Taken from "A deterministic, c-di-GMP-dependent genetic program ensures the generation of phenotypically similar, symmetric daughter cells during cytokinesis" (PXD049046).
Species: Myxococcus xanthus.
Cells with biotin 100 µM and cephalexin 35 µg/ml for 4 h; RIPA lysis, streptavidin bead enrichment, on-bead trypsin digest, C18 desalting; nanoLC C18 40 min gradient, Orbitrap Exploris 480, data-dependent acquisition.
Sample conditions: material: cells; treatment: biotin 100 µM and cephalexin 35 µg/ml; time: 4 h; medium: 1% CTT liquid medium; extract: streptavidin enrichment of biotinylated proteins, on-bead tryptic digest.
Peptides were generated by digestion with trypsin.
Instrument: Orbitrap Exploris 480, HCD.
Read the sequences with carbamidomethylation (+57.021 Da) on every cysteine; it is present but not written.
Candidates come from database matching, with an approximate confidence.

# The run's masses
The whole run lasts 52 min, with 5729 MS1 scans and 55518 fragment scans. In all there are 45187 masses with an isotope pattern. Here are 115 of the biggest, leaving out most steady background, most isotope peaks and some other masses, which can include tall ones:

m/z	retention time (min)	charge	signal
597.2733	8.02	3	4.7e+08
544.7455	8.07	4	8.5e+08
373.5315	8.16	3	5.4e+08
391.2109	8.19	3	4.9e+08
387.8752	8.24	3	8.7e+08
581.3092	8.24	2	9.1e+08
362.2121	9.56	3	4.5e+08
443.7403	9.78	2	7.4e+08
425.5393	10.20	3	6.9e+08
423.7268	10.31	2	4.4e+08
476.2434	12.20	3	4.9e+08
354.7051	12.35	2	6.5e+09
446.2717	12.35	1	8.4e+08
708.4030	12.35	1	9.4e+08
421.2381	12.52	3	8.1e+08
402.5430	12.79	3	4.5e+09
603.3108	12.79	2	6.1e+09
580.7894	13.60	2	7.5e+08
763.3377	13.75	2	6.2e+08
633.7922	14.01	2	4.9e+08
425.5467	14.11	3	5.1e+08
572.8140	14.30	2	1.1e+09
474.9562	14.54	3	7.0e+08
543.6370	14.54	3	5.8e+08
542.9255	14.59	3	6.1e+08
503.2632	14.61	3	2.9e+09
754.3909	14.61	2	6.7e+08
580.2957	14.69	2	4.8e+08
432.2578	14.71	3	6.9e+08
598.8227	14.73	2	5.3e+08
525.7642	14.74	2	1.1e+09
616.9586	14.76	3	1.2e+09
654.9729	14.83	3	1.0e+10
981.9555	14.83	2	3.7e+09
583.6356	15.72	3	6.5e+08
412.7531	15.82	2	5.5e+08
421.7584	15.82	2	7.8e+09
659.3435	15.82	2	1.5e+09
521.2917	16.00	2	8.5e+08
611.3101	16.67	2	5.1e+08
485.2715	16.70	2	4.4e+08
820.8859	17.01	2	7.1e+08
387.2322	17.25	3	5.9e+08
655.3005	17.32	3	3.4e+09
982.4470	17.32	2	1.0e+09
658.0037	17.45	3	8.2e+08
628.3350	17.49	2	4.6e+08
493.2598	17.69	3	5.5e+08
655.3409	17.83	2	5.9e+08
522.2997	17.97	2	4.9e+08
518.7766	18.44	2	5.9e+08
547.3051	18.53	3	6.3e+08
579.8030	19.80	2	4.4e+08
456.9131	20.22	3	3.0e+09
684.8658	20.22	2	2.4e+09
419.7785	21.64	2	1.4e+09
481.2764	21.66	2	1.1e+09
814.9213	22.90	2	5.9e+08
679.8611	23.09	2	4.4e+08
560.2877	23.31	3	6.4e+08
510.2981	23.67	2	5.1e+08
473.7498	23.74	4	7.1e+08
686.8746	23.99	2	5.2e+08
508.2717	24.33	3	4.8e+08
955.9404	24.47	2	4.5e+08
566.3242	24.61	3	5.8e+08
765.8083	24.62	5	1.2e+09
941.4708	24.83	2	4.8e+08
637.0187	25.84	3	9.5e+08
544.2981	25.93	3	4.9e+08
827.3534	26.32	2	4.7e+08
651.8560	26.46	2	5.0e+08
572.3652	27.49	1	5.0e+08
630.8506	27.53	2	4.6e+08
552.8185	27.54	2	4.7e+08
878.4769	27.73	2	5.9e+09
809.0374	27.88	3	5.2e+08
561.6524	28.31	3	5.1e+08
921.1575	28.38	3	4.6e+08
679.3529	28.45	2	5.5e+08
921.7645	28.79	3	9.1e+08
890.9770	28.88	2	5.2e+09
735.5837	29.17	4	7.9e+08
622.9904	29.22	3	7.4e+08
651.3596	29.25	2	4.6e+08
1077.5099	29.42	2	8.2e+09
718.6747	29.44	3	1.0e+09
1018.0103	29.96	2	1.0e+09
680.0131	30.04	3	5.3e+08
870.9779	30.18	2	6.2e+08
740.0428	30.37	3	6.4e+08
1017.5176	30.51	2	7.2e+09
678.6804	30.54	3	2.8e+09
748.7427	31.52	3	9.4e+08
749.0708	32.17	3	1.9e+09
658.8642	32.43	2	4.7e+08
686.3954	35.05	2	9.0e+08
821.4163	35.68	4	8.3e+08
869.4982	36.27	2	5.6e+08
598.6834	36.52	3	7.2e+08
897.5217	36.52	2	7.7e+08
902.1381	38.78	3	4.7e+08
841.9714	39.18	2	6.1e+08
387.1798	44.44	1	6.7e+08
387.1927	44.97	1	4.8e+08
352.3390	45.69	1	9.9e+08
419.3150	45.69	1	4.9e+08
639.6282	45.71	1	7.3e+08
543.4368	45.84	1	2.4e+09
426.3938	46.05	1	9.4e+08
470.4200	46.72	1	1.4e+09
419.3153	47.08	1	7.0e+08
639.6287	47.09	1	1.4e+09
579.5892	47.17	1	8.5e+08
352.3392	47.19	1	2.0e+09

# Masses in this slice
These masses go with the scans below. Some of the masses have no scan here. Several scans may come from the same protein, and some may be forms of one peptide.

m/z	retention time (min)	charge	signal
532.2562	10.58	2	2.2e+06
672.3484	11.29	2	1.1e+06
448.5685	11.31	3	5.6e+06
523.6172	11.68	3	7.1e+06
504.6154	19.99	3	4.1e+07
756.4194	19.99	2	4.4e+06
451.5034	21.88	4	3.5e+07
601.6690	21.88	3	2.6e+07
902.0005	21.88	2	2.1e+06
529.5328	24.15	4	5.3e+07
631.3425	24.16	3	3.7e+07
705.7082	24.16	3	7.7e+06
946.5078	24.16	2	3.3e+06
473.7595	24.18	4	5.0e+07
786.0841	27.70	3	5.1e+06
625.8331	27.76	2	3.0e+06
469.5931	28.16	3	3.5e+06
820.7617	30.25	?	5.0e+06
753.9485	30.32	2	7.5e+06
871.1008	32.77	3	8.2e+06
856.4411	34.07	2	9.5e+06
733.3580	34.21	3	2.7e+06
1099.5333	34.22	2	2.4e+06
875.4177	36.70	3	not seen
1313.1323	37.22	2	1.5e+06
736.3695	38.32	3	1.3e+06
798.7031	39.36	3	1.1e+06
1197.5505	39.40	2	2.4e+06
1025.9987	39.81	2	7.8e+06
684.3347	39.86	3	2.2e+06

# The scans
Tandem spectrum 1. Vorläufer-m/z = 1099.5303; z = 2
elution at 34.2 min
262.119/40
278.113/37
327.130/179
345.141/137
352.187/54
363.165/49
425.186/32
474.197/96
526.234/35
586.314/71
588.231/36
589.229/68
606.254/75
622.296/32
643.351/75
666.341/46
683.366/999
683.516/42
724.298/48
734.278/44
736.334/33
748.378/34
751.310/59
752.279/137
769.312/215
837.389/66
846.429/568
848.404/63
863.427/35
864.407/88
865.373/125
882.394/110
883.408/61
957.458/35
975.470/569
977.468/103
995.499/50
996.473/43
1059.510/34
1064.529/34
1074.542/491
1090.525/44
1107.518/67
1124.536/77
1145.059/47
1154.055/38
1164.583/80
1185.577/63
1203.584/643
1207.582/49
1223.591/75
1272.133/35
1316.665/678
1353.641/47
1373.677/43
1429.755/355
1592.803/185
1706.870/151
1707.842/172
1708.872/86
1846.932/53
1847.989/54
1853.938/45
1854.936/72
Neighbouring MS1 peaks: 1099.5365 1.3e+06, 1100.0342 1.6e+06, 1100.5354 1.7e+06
Fragment annotation: [(683.366, "y4"), (1316.665, "y9"), (1203.584, "y8"), (975.470, "y6"), (846.429, "y5"), (1074.542, "y7"), (1429.755, "y10"), (769.312, "b6"), (1592.803, "y11"), (327.130, "b3-H2O"), (1706.870, "y12"), (752.279, "b6-NH3"), (345.141, "b3"), (865.373, "b7-NH3"), (882.394, "b7"), (977.468, "b8-H2O"), (474.197, "b4-H2O"), (1124.536, "b9"), (1223.591, "b10"), (606.254, "b5"), (1854.936, "y13 iso1"), (586.314, "y3"), (589.229, "b5-NH3"), (1185.577, "y8-H2O"), (751.310, "b6-H2O"), (995.499, "b8"), (363.165, "TFN internal"), (666.341, "y4-NH3"), (1853.938, "y13"), (1090.525, "prec-H2O 2+"), (262.119, "FN internal"), (278.113, "NY internal"), (957.458, "y6-H2O")]
Peptide matches: {"DQTFNYLLEVEYPGK[+226.0776]R": "highly likely"}
From: 1,4-alpha-glucan branching enzyme GlgB (glgB, Q1D654)

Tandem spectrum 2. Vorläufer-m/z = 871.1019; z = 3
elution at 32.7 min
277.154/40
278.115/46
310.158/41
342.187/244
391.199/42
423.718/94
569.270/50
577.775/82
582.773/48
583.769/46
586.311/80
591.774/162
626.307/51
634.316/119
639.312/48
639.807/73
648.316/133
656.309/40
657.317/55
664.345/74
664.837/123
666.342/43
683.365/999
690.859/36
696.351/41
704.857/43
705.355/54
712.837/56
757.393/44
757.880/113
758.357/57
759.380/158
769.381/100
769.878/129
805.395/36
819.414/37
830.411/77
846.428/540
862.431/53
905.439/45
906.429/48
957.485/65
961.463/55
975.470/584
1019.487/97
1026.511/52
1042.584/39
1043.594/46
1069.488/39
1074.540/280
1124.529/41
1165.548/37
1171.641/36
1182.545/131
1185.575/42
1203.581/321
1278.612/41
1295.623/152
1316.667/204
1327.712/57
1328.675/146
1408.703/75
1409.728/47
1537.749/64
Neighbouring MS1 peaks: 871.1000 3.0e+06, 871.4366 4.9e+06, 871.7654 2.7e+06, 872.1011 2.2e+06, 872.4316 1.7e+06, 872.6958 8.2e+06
Fragment annotation: [(683.365, "y4"), (975.470, "y6"), (846.428, "y5"), (1203.581, "y8"), (1074.540, "y7"), (342.187, "y4 2+"), (1316.667, "y9"), (591.774, "b10 2+"), (1295.623, "b11"), (648.316, "b11 2+"), (1182.545, "b10"), (769.878, "b13 2+ iso1"), (769.381, "b13 2+"), (1019.487, "b9"), (423.718, "y5 2+"), (586.311, "y3"), (1408.703, "b12"), (639.807, "b11-NH3 2+"), (1537.749, "b13"), (657.317, "b6"), (705.355, "b12 2+ iso1"), (582.773, "b10-H2O 2+"), (639.312, "b6-H2O"), (278.115, "NY internal"), (905.439, "b8"), (666.342, "y4-NH3"), (704.857, "b12 2+"), (1185.575, "y8-H2O"), (391.199, "NYL internal"), (696.351, "b12-NH3 2+"), (277.154, "YL internal")]
Peptide matches: {"IN[+0.9840]GKDQTFNYLLEVEYPGK[+226.0776]R": "less likely"}
From: 1,4-alpha-glucan branching enzyme GlgB (glgB, Q1D654), if the peptide is right

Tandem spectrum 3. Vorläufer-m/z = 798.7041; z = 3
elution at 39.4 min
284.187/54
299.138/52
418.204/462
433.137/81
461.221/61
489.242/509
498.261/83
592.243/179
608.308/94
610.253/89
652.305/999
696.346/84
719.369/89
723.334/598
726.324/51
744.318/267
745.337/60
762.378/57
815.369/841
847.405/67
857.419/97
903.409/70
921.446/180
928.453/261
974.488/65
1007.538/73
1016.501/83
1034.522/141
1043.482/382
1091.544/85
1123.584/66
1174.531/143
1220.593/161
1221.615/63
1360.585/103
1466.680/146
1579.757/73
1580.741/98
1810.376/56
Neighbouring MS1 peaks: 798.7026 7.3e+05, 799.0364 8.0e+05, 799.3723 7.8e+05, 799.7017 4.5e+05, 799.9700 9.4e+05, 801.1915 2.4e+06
Fragment annotation: [(652.305, "y6"), (815.369, "y7"), (723.334, "b6"), (489.242, "y5"), (418.204, "y4"), (1043.482, "y9"), (928.453, "y8"), (921.446, "b8"), (592.243, "b5-H2O"), (1220.593, "b11"), (1174.531, "y10"), (1034.522, "b9"), (1360.585, "y12"), (608.308, "PYSFL internal"), (610.253, "b5"), (1091.544, "b10"), (1016.501, "b9-H2O"), (498.261, "PTLGE internal"), (433.137, "GEMD internal"), (1579.757, "b14")]
Peptide matches: {"DPYSFLPTLGEMDLYYAGEGR": "almost certain"}
From: 1,4-alpha-glucan branching enzyme GlgB (glgB, Q1D654)

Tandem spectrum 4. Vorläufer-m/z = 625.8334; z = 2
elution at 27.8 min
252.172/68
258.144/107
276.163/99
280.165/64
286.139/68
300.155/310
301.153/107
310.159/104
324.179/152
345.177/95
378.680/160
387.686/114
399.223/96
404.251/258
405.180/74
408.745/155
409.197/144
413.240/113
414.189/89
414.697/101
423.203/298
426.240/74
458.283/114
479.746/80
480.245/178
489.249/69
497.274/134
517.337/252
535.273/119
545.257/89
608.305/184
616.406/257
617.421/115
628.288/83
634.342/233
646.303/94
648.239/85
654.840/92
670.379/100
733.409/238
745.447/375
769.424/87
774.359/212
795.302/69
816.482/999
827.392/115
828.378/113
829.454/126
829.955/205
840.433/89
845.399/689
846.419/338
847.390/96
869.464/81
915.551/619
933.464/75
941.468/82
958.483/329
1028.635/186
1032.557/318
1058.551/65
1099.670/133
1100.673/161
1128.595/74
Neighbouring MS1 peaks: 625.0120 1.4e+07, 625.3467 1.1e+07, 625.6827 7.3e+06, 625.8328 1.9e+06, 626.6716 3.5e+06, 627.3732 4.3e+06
Fragment annotation: [(1032.557, "y10"), (733.409, "y7"), (634.342, "y6"), (535.273, "y5"), (405.180, "b4")]
Peptide matches: {"AFGELVVSDVSK": "highly likely"}
From: enoyl-CoA hydratase (fadJ, Q1D1F2)
Further peaks fit a co-eluting peptide: SKEEATQALVAEVLKEK/3 at m/z 625.01, with b3 345.177, y3 404.251, y4 517.337, b5 545.257, y5 616.406, b6 646.303, y6 745.447, b7 774.359, y7 816.482, b8 845.399, y8 915.551, b9 958.483, y9 1028.635, y10 1099.670, b11 1128.595

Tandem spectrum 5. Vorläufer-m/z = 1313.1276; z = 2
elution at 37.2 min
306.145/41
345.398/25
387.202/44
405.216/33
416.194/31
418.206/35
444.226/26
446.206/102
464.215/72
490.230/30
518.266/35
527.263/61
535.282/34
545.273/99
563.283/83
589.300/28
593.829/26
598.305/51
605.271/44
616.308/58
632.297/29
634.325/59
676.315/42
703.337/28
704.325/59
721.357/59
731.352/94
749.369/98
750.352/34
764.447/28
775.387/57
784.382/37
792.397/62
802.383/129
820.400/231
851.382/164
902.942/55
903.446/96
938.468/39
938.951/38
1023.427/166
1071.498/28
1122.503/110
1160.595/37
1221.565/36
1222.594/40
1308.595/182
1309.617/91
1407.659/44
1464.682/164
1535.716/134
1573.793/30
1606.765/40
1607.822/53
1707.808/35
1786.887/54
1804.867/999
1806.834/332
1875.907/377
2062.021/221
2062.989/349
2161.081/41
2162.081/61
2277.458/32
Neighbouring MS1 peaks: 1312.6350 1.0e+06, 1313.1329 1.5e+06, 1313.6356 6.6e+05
Fragment annotation: [(1804.867, "y18"), (1875.907, "y19"), (820.400, "b8"), (1308.595, "y12"), (1023.427, "y9"), (851.382, "y7"), (1464.682, "y14"), (1535.716, "y15"), (802.383, "b8-H2O"), (1122.503, "y10"), (446.206, "b5-H2O"), (545.273, "b6-H2O"), (749.369, "b7"), (903.446, "y18 2+ iso1"), (731.352, "b7-H2O"), (563.283, "b6"), (464.215, "b5"), (2162.081, "y21 iso1"), (704.325, "y13 2+"), (902.942, "y18 2+"), (1407.659, "y13"), (306.145, "SFA internal"), (2161.081, "y21"), (1606.765, "y16"), (938.468, "y19 2+"), (1160.595, "b12"), (1221.565, "y11"), (1707.808, "y17"), (405.216, "SFAV internal")]
Peptide matches: {"GTSFAVWAPTAAGVSVVGDFNGWDGR selected as M+1": "almost certain"}
From: 1,4-alpha-glucan branching enzyme GlgB (glgB, Q1D654)

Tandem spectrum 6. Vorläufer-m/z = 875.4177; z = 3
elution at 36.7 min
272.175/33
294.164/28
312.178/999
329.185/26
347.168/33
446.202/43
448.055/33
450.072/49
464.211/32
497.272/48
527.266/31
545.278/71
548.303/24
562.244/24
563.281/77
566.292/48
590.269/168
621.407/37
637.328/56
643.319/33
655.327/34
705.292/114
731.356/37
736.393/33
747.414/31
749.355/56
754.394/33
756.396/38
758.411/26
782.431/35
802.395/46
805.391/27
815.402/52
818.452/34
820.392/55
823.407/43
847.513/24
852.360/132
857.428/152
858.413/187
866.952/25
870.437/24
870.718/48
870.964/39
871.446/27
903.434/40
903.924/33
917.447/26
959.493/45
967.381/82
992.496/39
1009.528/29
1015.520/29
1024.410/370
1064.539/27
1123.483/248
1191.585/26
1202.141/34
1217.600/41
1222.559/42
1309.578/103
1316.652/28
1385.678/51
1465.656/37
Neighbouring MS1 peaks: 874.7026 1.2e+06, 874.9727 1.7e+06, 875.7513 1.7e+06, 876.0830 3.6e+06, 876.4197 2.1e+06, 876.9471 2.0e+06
Fragment annotation: [(590.269, "y5"), (563.281, "b6"), (545.278, "b6-H2O"), (749.355, "b7"), (820.392, "b8"), (1385.678, "b15-H2O"), (802.395, "b8-H2O"), (446.202, "b5-H2O"), (1217.600, "b13"), (731.356, "b7-H2O"), (347.168, "y3"), (464.211, "b5"), (1316.652, "b14"), (917.447, "b9")]
Peptide matches: {"GTSFAVWAPTAAGVSVVGDFNGWDGR": "highly likely"}
From: 1,4-alpha-glucan branching enzyme GlgB (glgB, Q1D654)

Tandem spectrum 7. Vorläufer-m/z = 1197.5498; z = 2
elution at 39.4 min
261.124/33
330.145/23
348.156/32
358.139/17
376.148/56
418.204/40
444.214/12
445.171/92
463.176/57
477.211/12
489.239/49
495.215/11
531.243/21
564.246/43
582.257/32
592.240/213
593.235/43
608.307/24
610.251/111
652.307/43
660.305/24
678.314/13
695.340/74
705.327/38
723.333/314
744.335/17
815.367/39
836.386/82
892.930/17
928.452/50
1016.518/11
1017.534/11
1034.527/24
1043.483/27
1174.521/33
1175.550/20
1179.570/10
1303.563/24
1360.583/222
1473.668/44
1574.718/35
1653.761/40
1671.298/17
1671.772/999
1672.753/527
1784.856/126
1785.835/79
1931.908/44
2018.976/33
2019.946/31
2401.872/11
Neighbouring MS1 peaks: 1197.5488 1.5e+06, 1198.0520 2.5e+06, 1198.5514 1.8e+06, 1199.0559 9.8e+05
The same neutral mass as scan 3, at another charge and at about the same time. The peaks in common include scan 3's y4, y5, y6, y7, y8, y9, y10 and y12.
Fragment annotation: [(1671.772, "y15"), (723.333, "b6"), (1360.583, "y12"), (592.240, "b5-H2O"), (1784.856, "y16"), (610.251, "b5"), (445.171, "b4-H2O"), (836.386, "y15 2+"), (695.340, "a6"), (463.176, "b4"), (376.148, "b3"), (928.452, "y8"), (489.239, "y5"), (1473.668, "y13"), (1931.908, "y17"), (652.307, "y6"), (418.204, "y4"), (1653.761, "y15-H2O"), (815.367, "y7"), (705.327, "b6-H2O"), (1574.718, "y14"), (2018.976, "y18"), (261.124, "PY internal"), (1174.521, "y10"), (348.156, "a3"), (582.257, "a5"), (1043.483, "y9"), (1034.527, "b9"), (1303.563, "y11"), (608.307, "PYSFL internal"), (358.139, "b3-H2O"), (892.930, "y16 2+"), (1016.518, "b9-H2O")]
Peptide matches: {"DPYSFLPTLGEMDLYYAGEGR": "almost certain"}
From: 1,4-alpha-glucan branching enzyme GlgB (glgB, Q1D654)

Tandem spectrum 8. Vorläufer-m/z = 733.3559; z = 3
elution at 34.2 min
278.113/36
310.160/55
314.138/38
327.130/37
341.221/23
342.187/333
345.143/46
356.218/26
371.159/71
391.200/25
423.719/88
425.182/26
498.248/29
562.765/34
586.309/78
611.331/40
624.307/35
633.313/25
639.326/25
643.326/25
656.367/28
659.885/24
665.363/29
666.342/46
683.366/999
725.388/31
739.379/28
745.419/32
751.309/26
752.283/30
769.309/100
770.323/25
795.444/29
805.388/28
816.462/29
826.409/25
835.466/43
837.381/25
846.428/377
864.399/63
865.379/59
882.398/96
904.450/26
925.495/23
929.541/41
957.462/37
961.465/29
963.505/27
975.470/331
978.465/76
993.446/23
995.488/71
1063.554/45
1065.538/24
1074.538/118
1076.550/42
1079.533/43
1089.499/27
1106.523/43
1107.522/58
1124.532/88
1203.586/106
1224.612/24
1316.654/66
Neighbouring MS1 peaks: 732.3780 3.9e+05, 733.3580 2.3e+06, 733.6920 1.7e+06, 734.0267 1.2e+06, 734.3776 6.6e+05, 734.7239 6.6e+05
Same neutral mass as scan 1, in a different charge state and at about the same time. Recurring here: scan 1's b9, y3, y4, y5, y6, y7, y8 and y9.
Fragment annotation: [(683.366, "y4"), (846.428, "y5"), (342.187, "y4 2+"), (975.470, "y6"), (1074.538, "y7"), (1203.586, "y8"), (769.309, "b6"), (882.398, "b7"), (423.719, "y5 2+"), (1124.532, "b9"), (586.309, "y3"), (978.465, "b8-NH3"), (995.488, "b8"), (1316.654, "y9"), (864.399, "b7-H2O"), (865.379, "b7-NH3"), (1107.522, "b9-H2O iso1"), (345.143, "b3"), (666.342, "y4-NH3"), (1106.523, "b9-H2O"), (957.462, "y6-H2O"), (327.130, "b3-H2O"), (278.113, "NY internal"), (752.283, "b6-NH3"), (425.182, "FNY internal"), (751.309, "b6-H2O"), (356.218, "LLE internal"), (391.200, "NYL internal")]
Peptide matches: {"DQTFNYLLEVEYPGK[+226.0776]R": "highly likely"}
From: 1,4-alpha-glucan branching enzyme GlgB (glgB, Q1D654)

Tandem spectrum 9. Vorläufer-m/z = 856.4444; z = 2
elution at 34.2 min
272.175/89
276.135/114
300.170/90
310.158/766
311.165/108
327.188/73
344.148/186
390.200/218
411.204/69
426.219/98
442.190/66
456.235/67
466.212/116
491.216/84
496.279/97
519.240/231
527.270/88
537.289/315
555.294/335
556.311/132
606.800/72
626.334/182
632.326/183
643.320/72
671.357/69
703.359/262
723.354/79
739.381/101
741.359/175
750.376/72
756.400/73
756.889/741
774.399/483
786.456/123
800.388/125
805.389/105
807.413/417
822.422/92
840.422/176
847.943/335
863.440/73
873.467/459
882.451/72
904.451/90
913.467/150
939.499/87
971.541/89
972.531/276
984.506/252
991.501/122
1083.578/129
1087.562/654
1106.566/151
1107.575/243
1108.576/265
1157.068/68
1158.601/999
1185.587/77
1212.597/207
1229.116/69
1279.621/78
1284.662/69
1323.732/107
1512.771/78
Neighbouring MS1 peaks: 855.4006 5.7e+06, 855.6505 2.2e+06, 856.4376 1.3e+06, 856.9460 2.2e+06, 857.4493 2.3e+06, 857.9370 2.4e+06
Fragment annotation: [(984.506, "y9"), (913.467, "y8"), (556.311, "y5"), (1083.578, "y10"), (800.388, "y7"), (411.204, "b3-H2O"), (671.357, "y6")]
Peptide matches: {"ELWAEVALEDNPLGR": "more likely than not"}
From: enoyl-CoA hydratase (fadJ, Q1D1F2), if the peptide is right

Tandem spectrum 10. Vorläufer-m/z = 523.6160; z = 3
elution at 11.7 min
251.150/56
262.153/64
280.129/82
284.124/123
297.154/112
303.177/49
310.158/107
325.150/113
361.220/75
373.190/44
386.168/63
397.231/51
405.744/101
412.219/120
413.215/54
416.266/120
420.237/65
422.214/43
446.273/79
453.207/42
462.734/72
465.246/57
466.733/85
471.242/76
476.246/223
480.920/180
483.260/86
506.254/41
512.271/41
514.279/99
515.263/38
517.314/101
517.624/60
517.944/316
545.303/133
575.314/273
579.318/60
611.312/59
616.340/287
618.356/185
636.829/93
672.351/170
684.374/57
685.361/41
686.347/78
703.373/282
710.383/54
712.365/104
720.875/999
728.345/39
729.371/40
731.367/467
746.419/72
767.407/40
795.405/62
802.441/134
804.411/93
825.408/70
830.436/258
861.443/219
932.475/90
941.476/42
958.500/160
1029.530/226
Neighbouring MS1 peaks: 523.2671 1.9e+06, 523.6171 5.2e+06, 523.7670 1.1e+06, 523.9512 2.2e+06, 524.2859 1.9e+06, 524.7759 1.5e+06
Fragment annotation: [(720.875, "y13 2+"), (731.367, "y6"), (517.944, "prec-NH3 3+"), (616.340, "y5"), (830.436, "y7"), (1029.530, "y9"), (480.920, "y13 3+"), (672.351, "y12 2+"), (958.500, "y8"), (545.303, "y4"), (284.124, "PAD internal"), (412.219, "b4"), (712.365, "y13-NH3 2+"), (636.829, "y11 2+"), (471.242, "y8-NH3 2+"), (579.318, "y10 2+"), (611.312, "PADKAQ internal"), (303.177, "y2"), (941.476, "y8-NH3")]
Peptide matches: {"KPADKAQVDAELQR": "almost certain"}
From: 1,4-alpha-glucan branching enzyme GlgB (glgB, Q1D654)
Further peaks fit a co-eluting peptide: ENVQVDVSR/2 at m/z 523.26, with y2 262.153, y3 361.220, y4 476.246, y5 575.314, y6 703.373, y7 802.441

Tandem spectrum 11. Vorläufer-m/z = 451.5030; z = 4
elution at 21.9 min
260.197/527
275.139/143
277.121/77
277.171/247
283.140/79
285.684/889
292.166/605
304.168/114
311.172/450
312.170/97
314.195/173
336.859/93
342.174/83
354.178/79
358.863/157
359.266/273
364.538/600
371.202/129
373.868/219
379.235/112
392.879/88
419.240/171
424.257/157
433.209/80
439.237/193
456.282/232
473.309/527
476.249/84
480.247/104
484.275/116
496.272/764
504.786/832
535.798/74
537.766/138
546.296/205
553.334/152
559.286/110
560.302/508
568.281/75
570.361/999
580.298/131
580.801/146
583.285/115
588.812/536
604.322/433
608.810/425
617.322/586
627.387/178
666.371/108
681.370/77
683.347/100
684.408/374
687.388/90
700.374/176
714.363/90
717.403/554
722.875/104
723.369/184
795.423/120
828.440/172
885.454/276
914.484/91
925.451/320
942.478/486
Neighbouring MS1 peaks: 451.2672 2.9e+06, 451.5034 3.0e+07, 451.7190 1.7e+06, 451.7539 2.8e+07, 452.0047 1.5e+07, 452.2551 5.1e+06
Fragment annotation: [(570.361, "y5"), (285.684, "y5 2+"), (496.272, "b8 2+"), (292.166, "b2"), (617.322, "b11 2+"), (588.812, "b10 2+"), (260.197, "y2"), (473.309, "y4"), (560.302, "b9 2+"), (311.172, "PNV internal"), (608.810, "b11-NH3 2+"), (684.408, "y7"), (359.266, "y3"), (277.171, "y5-NH3 2+"), (456.282, "y4-NH3"), (373.868, "b9 3+"), (439.237, "b3"), (627.387, "y6"), (314.195, "y6 2+"), (419.240, "b6 2+"), (424.257, "PNVL internal"), (553.334, "y5-NH3"), (580.801, "b10-NH3 2+ iso1"), (275.139, "b2-NH3"), (580.298, "b10-NH3 2+"), (722.875, "b13 2+"), (714.363, "b13-NH3 2+"), (392.879, "b10 3+"), (283.140, "PGQ internal"), (681.370, "b5"), (277.121, "FE internal"), (568.281, "b4")]
Peptide matches: {"YKFEIRPGQGGPNVLK": "almost certain"}
From: 1,4-alpha-glucan branching enzyme GlgB (glgB, Q1D654)

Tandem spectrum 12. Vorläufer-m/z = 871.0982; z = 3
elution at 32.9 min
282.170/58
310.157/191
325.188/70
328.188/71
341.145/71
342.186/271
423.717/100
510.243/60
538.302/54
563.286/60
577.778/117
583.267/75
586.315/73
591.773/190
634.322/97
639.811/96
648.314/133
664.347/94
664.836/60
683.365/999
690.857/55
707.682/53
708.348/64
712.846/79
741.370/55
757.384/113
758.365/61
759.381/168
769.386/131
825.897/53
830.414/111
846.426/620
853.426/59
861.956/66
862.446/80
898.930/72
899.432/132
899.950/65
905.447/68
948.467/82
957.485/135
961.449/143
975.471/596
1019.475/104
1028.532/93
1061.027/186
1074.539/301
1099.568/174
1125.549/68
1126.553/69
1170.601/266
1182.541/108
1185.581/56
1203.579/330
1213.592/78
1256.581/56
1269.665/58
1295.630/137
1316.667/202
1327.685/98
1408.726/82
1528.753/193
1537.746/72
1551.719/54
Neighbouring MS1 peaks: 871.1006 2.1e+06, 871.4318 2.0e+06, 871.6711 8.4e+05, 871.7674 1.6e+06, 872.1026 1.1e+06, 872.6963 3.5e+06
Fragment annotation: [(683.365, "y4"), (846.426, "y5"), (975.471, "y6"), (1203.579, "y8"), (1074.539, "y7"), (342.186, "y4 2+"), (1316.667, "y9"), (591.773, "b10 2+"), (1295.630, "b11"), (648.314, "b11 2+"), (769.386, "b13 2+"), (1182.541, "b10"), (1019.475, "b9"), (423.717, "y5 2+"), (639.811, "b11-NH3 2+"), (1408.726, "b12"), (583.267, "b10-NH3 2+"), (586.315, "y3"), (1537.746, "b13"), (905.447, "b8"), (758.365, "b7"), (510.243, "b9 2+"), (1185.581, "y8-H2O")]
Peptide matches: {"IN[+0.9840]GKDQTFNYLLEVEYPGK[+226.0776]R": "less likely"}
From: 1,4-alpha-glucan branching enzyme GlgB (glgB, Q1D654), if the peptide is right

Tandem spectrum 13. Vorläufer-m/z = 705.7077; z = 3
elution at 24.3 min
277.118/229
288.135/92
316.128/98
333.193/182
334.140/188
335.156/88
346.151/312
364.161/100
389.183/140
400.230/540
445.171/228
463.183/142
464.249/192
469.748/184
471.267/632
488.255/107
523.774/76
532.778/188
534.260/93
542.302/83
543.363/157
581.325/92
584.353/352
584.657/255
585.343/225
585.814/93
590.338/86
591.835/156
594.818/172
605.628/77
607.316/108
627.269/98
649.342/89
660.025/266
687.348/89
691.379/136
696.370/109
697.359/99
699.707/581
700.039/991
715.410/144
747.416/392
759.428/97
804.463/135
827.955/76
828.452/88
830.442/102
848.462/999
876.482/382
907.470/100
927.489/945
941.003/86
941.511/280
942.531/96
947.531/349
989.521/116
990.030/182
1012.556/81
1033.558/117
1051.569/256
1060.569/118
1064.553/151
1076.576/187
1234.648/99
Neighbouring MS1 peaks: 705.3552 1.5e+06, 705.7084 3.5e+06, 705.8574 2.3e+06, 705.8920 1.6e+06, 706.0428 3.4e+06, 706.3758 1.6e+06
Fragment annotation: [(700.039, "prec-NH3 3+"), (927.489, "y9"), (699.707, "prec-H2O 3+"), (876.482, "y17 2+"), (346.151, "b3-H2O"), (660.025, "y19 3+"), (1051.569, "b10"), (584.657, "y17 3+"), (464.249, "y9 2+"), (532.778, "y10 2+"), (469.748, "b9 2+"), (990.030, "y19 2+ iso1"), (594.818, "b11 2+"), (543.363, "y5"), (1064.553, "y10"), (715.410, "y7"), (1033.558, "b10-H2O"), (989.521, "y19 2+"), (830.442, "y8"), (364.161, "b3"), (1234.648, "y12"), (759.428, "y15 2+"), (585.814, "b11-H2O 2+"), (335.156, "b6 2+"), (828.452, "y16 2+ iso1"), (941.003, "y18 2+"), (523.774, "y10-H2O 2+"), (827.955, "y16 2+")]
Peptide matches: {"HPEPHAVLGIHPDGDGVVIR": "almost certain"}
From: 1,4-alpha-glucan branching enzyme GlgB (glgB, Q1D654)

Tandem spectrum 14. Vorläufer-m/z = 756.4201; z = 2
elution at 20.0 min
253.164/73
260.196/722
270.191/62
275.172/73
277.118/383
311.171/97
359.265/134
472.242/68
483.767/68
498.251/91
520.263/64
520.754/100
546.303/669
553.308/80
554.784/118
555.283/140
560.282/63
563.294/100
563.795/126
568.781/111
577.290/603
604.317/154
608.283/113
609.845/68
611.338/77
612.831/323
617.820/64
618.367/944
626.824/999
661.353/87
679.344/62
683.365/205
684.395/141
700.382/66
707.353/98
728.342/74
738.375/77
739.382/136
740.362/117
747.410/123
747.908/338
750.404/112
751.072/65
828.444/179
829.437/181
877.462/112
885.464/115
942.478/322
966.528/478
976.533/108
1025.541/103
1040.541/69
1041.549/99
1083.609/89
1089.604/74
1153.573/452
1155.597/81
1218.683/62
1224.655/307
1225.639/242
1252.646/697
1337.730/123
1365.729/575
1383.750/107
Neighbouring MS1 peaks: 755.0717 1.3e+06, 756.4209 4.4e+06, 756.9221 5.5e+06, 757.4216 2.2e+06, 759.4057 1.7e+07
Compared with scan 11, the neutral mass is about 291.16 Da lighter. The peaks in common include that scan's y2, y3 and y7. Shifted by that mass, divided by the ion's charge: that scan's b4 to 277.118 (b2 here), b13 2+ to 577.290 (b11 2+ here).
Fragment annotation: [(626.824, "b12 2+"), (618.367, "y12 2+"), (260.196, "y2"), (1252.646, "b12"), (546.303, "b4"), (577.290, "b11 2+"), (1365.729, "b13"), (966.528, "y10"), (1153.573, "b11"), (277.118, "b2"), (747.908, "prec-NH3 2+"), (942.478, "b9"), (1224.655, "a12"), (683.365, "b13 2+"), (828.444, "b7"), (684.395, "y7"), (359.265, "y3"), (1337.730, "a13"), (747.410, "prec-H2O 2+"), (885.464, "b8"), (568.781, "b11-NH3 2+"), (311.171, "PNV internal"), (553.308, "y11-NH3 2+"), (609.845, "y12-NH3 2+"), (483.767, "y10 2+"), (700.382, "b6"), (520.263, "b10 2+"), (617.820, "b12-H2O 2+"), (1218.683, "y12-NH3"), (270.191, "IR internal")]
Peptide matches: {"FEIRPGQGGPNVLK": "almost certain"}
From: 1,4-alpha-glucan branching enzyme GlgB (glgB, Q1D654)

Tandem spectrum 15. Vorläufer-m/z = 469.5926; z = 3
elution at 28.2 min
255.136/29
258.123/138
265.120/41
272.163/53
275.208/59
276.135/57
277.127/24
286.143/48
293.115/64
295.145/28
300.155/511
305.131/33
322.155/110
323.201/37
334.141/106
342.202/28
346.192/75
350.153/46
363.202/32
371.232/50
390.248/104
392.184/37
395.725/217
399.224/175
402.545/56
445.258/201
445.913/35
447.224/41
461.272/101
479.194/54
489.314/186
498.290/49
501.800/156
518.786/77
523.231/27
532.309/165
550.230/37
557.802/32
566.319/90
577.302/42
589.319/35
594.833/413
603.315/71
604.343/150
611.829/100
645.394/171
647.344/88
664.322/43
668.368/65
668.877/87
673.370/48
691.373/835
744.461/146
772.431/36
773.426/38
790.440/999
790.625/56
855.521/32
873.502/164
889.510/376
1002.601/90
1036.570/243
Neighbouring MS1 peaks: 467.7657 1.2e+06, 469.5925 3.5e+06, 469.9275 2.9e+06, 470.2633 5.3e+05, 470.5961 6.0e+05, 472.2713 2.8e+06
Compared with scan 4, this peptide measures about 156.10 Da heavier. Shifted by that mass: scan 4's y5 to 691.373 (y6 here), y6 to 790.440 (y7 here), y7 to 889.510 (y8 here).
Fragment annotation: [(790.440, "y7"), (691.373, "y6"), (300.155, "GEL internal"), (594.833, "y11 2+"), (889.510, "y8"), (395.725, "y7 2+"), (445.258, "y8 2+"), (489.314, "y4"), (399.224, "GELV internal"), (501.800, "y9 2+"), (604.343, "y5"), (258.123, "b3-H2O"), (334.141, "FGE internal"), (390.248, "y3"), (566.319, "y10 2+"), (1002.601, "y9"), (346.192, "y6 2+"), (668.368, "y12 2+"), (276.135, "b3"), (673.370, "y6-H2O"), (447.224, "FGEL internal"), (773.426, "y7-NH3"), (772.431, "y7-H2O"), (445.913, "y12 3+"), (557.802, "y10-NH3 2+"), (342.202, "ELV internal")]
Peptide matches: {"AFGELVVSDVSKR": "almost certain"}
From: enoyl-CoA hydratase (fadJ, Q1D1F2)

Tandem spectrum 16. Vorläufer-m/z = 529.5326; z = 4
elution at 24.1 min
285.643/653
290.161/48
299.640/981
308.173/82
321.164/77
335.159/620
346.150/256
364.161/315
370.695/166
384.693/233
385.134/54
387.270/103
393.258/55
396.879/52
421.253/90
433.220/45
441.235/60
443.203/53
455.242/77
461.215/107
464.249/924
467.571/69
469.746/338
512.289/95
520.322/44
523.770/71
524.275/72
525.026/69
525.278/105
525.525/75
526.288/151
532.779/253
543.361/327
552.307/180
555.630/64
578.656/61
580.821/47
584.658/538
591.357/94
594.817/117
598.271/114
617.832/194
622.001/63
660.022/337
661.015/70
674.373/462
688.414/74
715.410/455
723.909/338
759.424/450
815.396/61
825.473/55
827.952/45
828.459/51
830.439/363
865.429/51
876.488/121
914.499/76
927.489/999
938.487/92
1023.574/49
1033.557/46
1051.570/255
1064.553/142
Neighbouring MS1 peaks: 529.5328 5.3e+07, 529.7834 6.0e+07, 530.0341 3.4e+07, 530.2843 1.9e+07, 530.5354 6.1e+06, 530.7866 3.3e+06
Same neutral mass as scan 13, at another charge and at about the same time. Shared peaks include scan 13's y9 2+, y10, y10 2+, y15 2+, y16 2+, y17 2+, y17 3+ and y19 3+.
Fragment annotation: [(927.489, "y9"), (299.640, "b5 2+"), (464.249, "y9 2+"), (335.159, "b6 2+"), (584.658, "y17 3+"), (674.373, "y13 2+"), (715.410, "y7"), (759.424, "y15 2+"), (830.439, "y8"), (469.746, "b9 2+"), (723.909, "y14 2+"), (660.022, "y19 3+"), (543.361, "y5"), (364.161, "b3"), (346.150, "b3-H2O"), (1051.570, "b10"), (532.779, "y10 2+"), (384.693, "b7 2+"), (617.832, "y12 2+"), (552.307, "y16 3+"), (526.288, "b10 2+"), (1064.553, "y10"), (876.488, "y17 2+"), (594.817, "b11 2+"), (598.271, "b5"), (461.215, "b4"), (525.278, "prec-NH3 4+"), (387.270, "y3"), (938.487, "b9"), (421.253, "HAVL internal"), (308.173, "HAV internal"), (455.242, "y9-H2O 2+"), (525.525, "prec-NH3 4+ iso1"), (524.275, "y10-H2O 2+ iso1"), (523.770, "y10-H2O 2+"), (525.026, "prec-H2O 4+"), (467.571, "b13 3+"), (815.396, "b16 2+"), (441.235, "b8 2+"), (385.134, "PDGD internal"), (443.203, "b4-H2O"), (396.879, "b11 3+"), (828.459, "y16 2+ iso1"), (1023.574, "a10"), (1033.557, "b10-H2O"), (827.952, "y16 2+"), (433.220, "a4")]
Peptide matches: {"HPEPHAVLGIHPDGDGVVIR": "almost certain"}
From: 1,4-alpha-glucan branching enzyme GlgB (glgB, Q1D654)

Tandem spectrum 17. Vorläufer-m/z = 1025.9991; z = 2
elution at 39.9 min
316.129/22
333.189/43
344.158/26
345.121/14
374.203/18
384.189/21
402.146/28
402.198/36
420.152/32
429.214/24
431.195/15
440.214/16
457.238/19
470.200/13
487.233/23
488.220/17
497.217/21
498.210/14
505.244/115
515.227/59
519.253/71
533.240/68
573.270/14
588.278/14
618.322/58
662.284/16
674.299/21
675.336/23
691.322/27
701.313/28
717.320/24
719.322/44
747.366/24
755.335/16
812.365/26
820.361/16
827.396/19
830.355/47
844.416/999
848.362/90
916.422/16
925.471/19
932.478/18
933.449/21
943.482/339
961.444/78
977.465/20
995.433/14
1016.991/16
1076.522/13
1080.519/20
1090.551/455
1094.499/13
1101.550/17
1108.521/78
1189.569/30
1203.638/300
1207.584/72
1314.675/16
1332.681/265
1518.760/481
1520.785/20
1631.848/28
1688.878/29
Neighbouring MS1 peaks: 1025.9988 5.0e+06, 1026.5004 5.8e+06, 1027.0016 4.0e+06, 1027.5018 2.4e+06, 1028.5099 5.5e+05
Fragment annotation: [(844.416, "y8"), (1518.760, "y13"), (1090.551, "y10"), (943.482, "y9"), (1203.638, "y11"), (1332.681, "y12"), (505.244, "a6"), (848.362, "b8"), (1108.521, "b10"), (961.444, "b9"), (1207.584, "b11"), (519.253, "y5"), (533.240, "b6"), (515.227, "b6-H2O"), (618.322, "y6"), (830.355, "b8-H2O"), (719.322, "b7"), (333.189, "y3"), (420.152, "b5"), (1189.569, "b11-H2O"), (1688.878, "y15"), (701.313, "b7-H2O"), (402.146, "b5-H2O"), (1631.848, "y14"), (691.322, "a7"), (429.214, "IWE internal"), (747.366, "y7"), (316.129, "WE internal"), (933.449, "a9"), (1080.519, "a10"), (827.396, "y8-NH3"), (925.471, "y9-H2O"), (1314.675, "y12-H2O"), (1016.991, "prec-H2O 2+"), (345.121, "b4-H2O")]
Peptide matches: {"MGSSGIWELFVPEVGEGTR": "almost certain"}
From: 1,4-alpha-glucan branching enzyme GlgB (glgB, Q1D654)

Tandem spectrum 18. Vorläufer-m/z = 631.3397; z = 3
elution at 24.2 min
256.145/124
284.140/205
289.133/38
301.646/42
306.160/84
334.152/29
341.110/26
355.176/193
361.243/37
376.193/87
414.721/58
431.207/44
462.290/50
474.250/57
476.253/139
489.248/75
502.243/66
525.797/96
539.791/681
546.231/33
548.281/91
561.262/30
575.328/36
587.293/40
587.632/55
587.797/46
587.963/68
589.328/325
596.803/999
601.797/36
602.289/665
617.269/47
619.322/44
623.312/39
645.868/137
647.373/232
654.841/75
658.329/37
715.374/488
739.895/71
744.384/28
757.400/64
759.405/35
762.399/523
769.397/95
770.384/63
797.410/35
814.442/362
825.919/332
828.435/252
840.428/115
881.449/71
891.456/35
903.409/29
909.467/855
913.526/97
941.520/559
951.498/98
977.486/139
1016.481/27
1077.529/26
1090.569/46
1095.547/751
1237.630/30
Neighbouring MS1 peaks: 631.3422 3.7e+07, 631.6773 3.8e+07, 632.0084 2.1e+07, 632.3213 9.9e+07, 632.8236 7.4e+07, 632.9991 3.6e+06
Fragment annotation: [(539.791, "b10 2+"), (602.289, "y6"), (941.520, "b9"), (715.374, "y7"), (814.442, "y8"), (589.328, "b11 2+"), (828.435, "b8"), (476.253, "y9 2+"), (645.868, "b12 2+"), (951.498, "y9"), (913.526, "a9"), (376.193, "y4"), (757.400, "b7"), (414.721, "b8 2+"), (301.646, "y6 2+"), (587.293, "b5"), (658.329, "b6"), (797.410, "y8-NH3"), (759.405, "y15 2+")]
Peptide matches: {"AFRPDAVAIHVLPESGGR": "almost certain"}
From: 1,4-alpha-glucan branching enzyme GlgB (glgB, Q1D654)
Further peaks fit a co-eluting peptide: APWFDGGATLTK/2 at m/z 632.32, with b3 355.176, y3 361.243, y4 462.290, b4 502.243, b5 617.269, y7 647.373, y8 762.399, y9 909.467, b10 1016.481, y10 1095.547

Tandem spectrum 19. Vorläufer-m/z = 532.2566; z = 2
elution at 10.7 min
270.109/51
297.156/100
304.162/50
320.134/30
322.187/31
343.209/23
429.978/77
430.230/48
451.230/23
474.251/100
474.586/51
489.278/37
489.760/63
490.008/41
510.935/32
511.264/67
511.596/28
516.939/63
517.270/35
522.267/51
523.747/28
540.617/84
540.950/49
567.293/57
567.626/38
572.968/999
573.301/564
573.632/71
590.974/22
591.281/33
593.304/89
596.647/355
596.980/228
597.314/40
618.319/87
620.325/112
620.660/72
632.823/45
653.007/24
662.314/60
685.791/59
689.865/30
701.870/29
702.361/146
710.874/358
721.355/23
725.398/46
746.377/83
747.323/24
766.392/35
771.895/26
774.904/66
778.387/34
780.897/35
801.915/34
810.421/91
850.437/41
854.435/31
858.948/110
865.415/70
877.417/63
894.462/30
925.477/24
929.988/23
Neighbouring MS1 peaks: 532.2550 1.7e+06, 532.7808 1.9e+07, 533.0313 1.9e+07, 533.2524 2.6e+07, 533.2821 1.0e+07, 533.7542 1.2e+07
Fragment annotation: none made
Peptide matches: unknown
Part of the spectrum fits: EASGQAAEFR/2 at m/z 533.25, with y2 322.187, y3 451.230, y4 522.267, y5 593.304, y7 778.387, y8 865.415

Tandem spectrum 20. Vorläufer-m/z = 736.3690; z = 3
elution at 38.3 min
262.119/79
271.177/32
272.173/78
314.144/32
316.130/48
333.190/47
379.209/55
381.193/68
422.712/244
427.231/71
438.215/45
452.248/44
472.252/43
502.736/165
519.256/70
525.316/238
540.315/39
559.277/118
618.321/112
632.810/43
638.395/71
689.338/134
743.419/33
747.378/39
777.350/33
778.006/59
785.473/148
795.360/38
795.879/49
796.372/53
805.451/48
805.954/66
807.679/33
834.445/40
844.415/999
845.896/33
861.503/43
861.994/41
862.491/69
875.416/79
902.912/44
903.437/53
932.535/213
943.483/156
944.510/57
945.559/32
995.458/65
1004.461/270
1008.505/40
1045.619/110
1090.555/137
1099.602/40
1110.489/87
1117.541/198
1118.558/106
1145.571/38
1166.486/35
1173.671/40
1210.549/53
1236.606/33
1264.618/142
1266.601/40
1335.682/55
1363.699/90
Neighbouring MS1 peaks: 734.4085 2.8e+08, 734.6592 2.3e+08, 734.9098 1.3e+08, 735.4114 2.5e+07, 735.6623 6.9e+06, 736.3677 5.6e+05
Relative to scan 17, this peptide measures about 156.10 Da heavier. Recurring here: that scan's y3, y5, y6, y7, y8, y9 and y10. Moved by the same mass: that scan's b6 to 689.338 (b7 here), b7 to 875.416 (b8 here), b8 to 1004.461 (b9 here), b9 to 1117.541 (b10 here), b10 to 1264.618 (b11 here).
Fragment annotation: [(844.415, "y8"), (1004.461, "b9"), (422.712, "y8 2+"), (1117.541, "b10"), (502.736, "b9 2+"), (943.483, "y9"), (1264.618, "b11"), (1090.555, "y10"), (689.338, "b7"), (559.277, "b10 2+"), (618.321, "y6"), (1363.699, "b12"), (875.416, "b8"), (519.256, "y5"), (1335.682, "a12"), (316.130, "WE internal"), (333.190, "y3"), (438.215, "b8 2+"), (472.252, "y9 2+"), (632.810, "b11 2+"), (747.378, "y7")]
Peptide matches: {"RMGSSGIWELFVPEVGEGTR": "almost certain"}
From: 1,4-alpha-glucan branching enzyme GlgB (glgB, Q1D654)
Further peaks fit a co-eluting peptide: GFGFIAQDDGGADVFCHHTAIQTDGFR/4 at m/z 735.58, with b3 262.119, y3 379.209, y9 1008.505, y10 1145.571

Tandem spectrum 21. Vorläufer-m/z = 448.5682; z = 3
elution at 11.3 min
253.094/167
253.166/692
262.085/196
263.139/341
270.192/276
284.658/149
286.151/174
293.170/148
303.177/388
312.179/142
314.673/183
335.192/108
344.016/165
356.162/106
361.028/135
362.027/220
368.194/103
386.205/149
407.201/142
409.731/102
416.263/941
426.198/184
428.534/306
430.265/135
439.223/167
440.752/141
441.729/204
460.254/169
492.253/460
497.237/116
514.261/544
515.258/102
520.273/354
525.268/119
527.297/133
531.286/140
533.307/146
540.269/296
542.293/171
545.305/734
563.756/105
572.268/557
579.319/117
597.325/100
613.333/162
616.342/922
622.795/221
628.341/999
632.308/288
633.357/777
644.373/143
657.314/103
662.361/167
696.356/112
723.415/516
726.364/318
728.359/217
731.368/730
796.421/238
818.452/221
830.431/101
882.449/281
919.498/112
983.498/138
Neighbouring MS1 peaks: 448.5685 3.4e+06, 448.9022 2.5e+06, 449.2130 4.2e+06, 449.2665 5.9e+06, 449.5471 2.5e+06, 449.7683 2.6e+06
Relative to scan 10, the neutral mass is about 225.14 Da lighter. The peaks in common include scan 10's y2, y4, y5, y6, y7 and y10 2+.
Fragment annotation: [(416.263, "y3"), (616.342, "y5"), (545.305, "y4"), (731.368, "y6"), (514.261, "b5"), (303.177, "y2"), (728.359, "b7"), (286.151, "y2-NH3"), (613.333, "b6"), (386.205, "b4"), (527.297, "y4-H2O"), (579.319, "y10 2+"), (497.237, "b5-NH3"), (368.194, "b4-H2O"), (830.431, "y7")]
Peptide matches: {"ADKAQVDAELQR": "almost certain"}
From: 1,4-alpha-glucan branching enzyme GlgB (glgB, Q1D654)

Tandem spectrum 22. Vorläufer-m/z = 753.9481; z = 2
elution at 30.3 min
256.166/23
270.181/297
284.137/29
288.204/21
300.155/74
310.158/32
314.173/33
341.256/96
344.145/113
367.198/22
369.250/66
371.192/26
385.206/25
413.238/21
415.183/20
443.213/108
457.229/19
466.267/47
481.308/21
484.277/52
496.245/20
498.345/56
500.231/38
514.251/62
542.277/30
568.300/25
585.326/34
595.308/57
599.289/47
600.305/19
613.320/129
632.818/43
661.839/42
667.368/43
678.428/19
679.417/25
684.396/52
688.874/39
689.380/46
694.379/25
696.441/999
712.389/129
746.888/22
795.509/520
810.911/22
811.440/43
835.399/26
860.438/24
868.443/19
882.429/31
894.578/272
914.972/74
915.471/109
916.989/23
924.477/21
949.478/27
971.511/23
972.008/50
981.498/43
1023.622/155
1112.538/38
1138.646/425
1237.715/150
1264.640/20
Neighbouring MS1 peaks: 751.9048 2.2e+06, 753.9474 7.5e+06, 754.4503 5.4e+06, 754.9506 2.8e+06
Fragment annotation: [(696.441, "y6"), (795.509, "y7"), (1138.646, "y10"), (270.181, "b3"), (894.578, "y8"), (1023.622, "y9"), (1237.715, "y11"), (712.389, "b7"), (613.320, "b6"), (344.145, "VDE internal"), (443.213, "VVDE internal"), (341.256, "a4"), (369.250, "b4"), (595.308, "b6-H2O"), (498.345, "y4"), (484.277, "b5"), (684.396, "a7"), (466.267, "b5-H2O"), (585.326, "a6"), (314.173, "VVD internal"), (371.192, "GVVD internal"), (694.379, "b7-H2O"), (679.417, "y6-NH3"), (256.166, "GVV internal"), (288.204, "y2"), (678.428, "y6-H2O")]
Peptide matches: {"LGVVDEVVPTPILR": "almost certain"}
From: enoyl-CoA hydratase (fadJ, Q1D1F2)

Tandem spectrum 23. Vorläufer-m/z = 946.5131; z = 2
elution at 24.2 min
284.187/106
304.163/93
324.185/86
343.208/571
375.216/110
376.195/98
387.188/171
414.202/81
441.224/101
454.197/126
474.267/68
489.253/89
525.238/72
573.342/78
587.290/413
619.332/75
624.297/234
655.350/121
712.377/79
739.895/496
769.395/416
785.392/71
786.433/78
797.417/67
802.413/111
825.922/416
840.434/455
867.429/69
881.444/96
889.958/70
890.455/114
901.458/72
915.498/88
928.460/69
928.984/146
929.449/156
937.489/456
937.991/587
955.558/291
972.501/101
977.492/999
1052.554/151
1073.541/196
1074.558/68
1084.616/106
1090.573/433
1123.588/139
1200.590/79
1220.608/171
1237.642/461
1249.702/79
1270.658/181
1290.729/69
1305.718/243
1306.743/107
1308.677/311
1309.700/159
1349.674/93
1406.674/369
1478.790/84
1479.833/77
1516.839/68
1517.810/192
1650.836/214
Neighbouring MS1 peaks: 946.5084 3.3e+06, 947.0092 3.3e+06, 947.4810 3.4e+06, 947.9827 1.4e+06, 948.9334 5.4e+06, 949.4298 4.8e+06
Fragment annotation: [(937.991, "prec-NH3 2+"), (937.489, "prec-H2O 2+"), (587.290, "b5"), (1305.718, "y13"), (1517.810, "y15"), (375.216, "b3"), (376.195, "y4"), (1290.729, "b12"), (1516.839, "b14"), (797.417, "y8-NH3")]
Peptide matches: {"AFRPDAVAIHVLPESGGR": "about even"}
From: 1,4-alpha-glucan branching enzyme GlgB (glgB, Q1D654), if the peptide is right
Further peaks fit a co-eluting peptide: LQGDGLAFIHAGGTLHER/2 at m/z 946.49, with y2 304.163, b4 414.202, y3 441.224, y5 655.350, y6 712.377, y7 769.395, b8 802.413, y8 840.434, b9 915.498, y9 977.492, b10 1052.554, y10 1090.573, b11 1123.588, b13 1237.642, y12 1308.677, y14 1478.790, y16 1650.836

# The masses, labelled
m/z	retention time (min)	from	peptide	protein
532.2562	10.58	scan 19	unknown	-
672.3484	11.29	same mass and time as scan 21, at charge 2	ADKAQVDAELQR	glgB
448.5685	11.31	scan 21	ADKAQVDAELQR	glgB
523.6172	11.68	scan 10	KPADKAQVDAELQR	glgB
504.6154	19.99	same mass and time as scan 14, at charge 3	FEIRPGQGGPNVLK	glgB
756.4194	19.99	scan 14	FEIRPGQGGPNVLK	glgB
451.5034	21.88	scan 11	YKFEIRPGQGGPNVLK	glgB
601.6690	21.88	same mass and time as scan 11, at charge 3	YKFEIRPGQGGPNVLK	glgB
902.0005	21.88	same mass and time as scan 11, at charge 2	YKFEIRPGQGGPNVLK	glgB
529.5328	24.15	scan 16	HPEPHAVLGIHPDGDGVVIR	glgB
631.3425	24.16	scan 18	AFRPDAVAIHVLPESGGR	glgB
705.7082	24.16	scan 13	HPEPHAVLGIHPDGDGVVIR	glgB
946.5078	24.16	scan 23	AFRPDAVAIHVLPESGGR (uncertain)	glgB, if the peptide is right
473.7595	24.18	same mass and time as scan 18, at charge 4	AFRPDAVAIHVLPESGGR	glgB
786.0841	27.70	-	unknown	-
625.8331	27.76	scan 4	AFGELVVSDVSK	fadJ
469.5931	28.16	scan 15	AFGELVVSDVSKR	fadJ
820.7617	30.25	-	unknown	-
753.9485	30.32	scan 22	LGVVDEVVPTPILR	fadJ
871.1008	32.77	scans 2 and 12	IN[+0.9840]GKDQTFNYLLEVEYPGK[+226.0776]R (only a guess)	glgB, if the peptide is right
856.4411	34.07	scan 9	ELWAEVALEDNPLGR (uncertain)	fadJ, if the peptide is right
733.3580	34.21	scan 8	DQTFNYLLEVEYPGK[+226.0776]R	glgB
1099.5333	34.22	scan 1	DQTFNYLLEVEYPGK[+226.0776]R	glgB
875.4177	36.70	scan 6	GTSFAVWAPTAAGVSVVGDFNGWDGR	glgB
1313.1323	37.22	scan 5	GTSFAVWAPTAAGVSVVGDFNGWDGR selected as M+1	glgB
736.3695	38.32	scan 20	RMGSSGIWELFVPEVGEGTR	glgB
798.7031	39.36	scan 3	DPYSFLPTLGEMDLYYAGEGR	glgB
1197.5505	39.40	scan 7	DPYSFLPTLGEMDLYYAGEGR	glgB
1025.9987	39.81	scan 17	MGSSGIWELFVPEVGEGTR	glgB
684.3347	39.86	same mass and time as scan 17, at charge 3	MGSSGIWELFVPEVGEGTR	glgB

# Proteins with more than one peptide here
- Scans 1, 3, 5, 6, 7, 8, 10, 11, 13, 14, 16, 17, 18, 20 and 21: 11 peptides of 1,4-alpha-glucan branching enzyme GlgB (glgB, Q1D654). These scans cover residues 3-16, 22-59, 78-93, 99-119, 139-164 and 170-205 of its 734 residues. Scans 2, 12 and 23 may belong here too.
- Scans 4, 15 and 22: 3 peptides of enoyl-CoA hydratase (fadJ, Q1D1F2). These scans cover residues 188-201 and 310-322 of its 746 residues. Scan 9 may belong here too.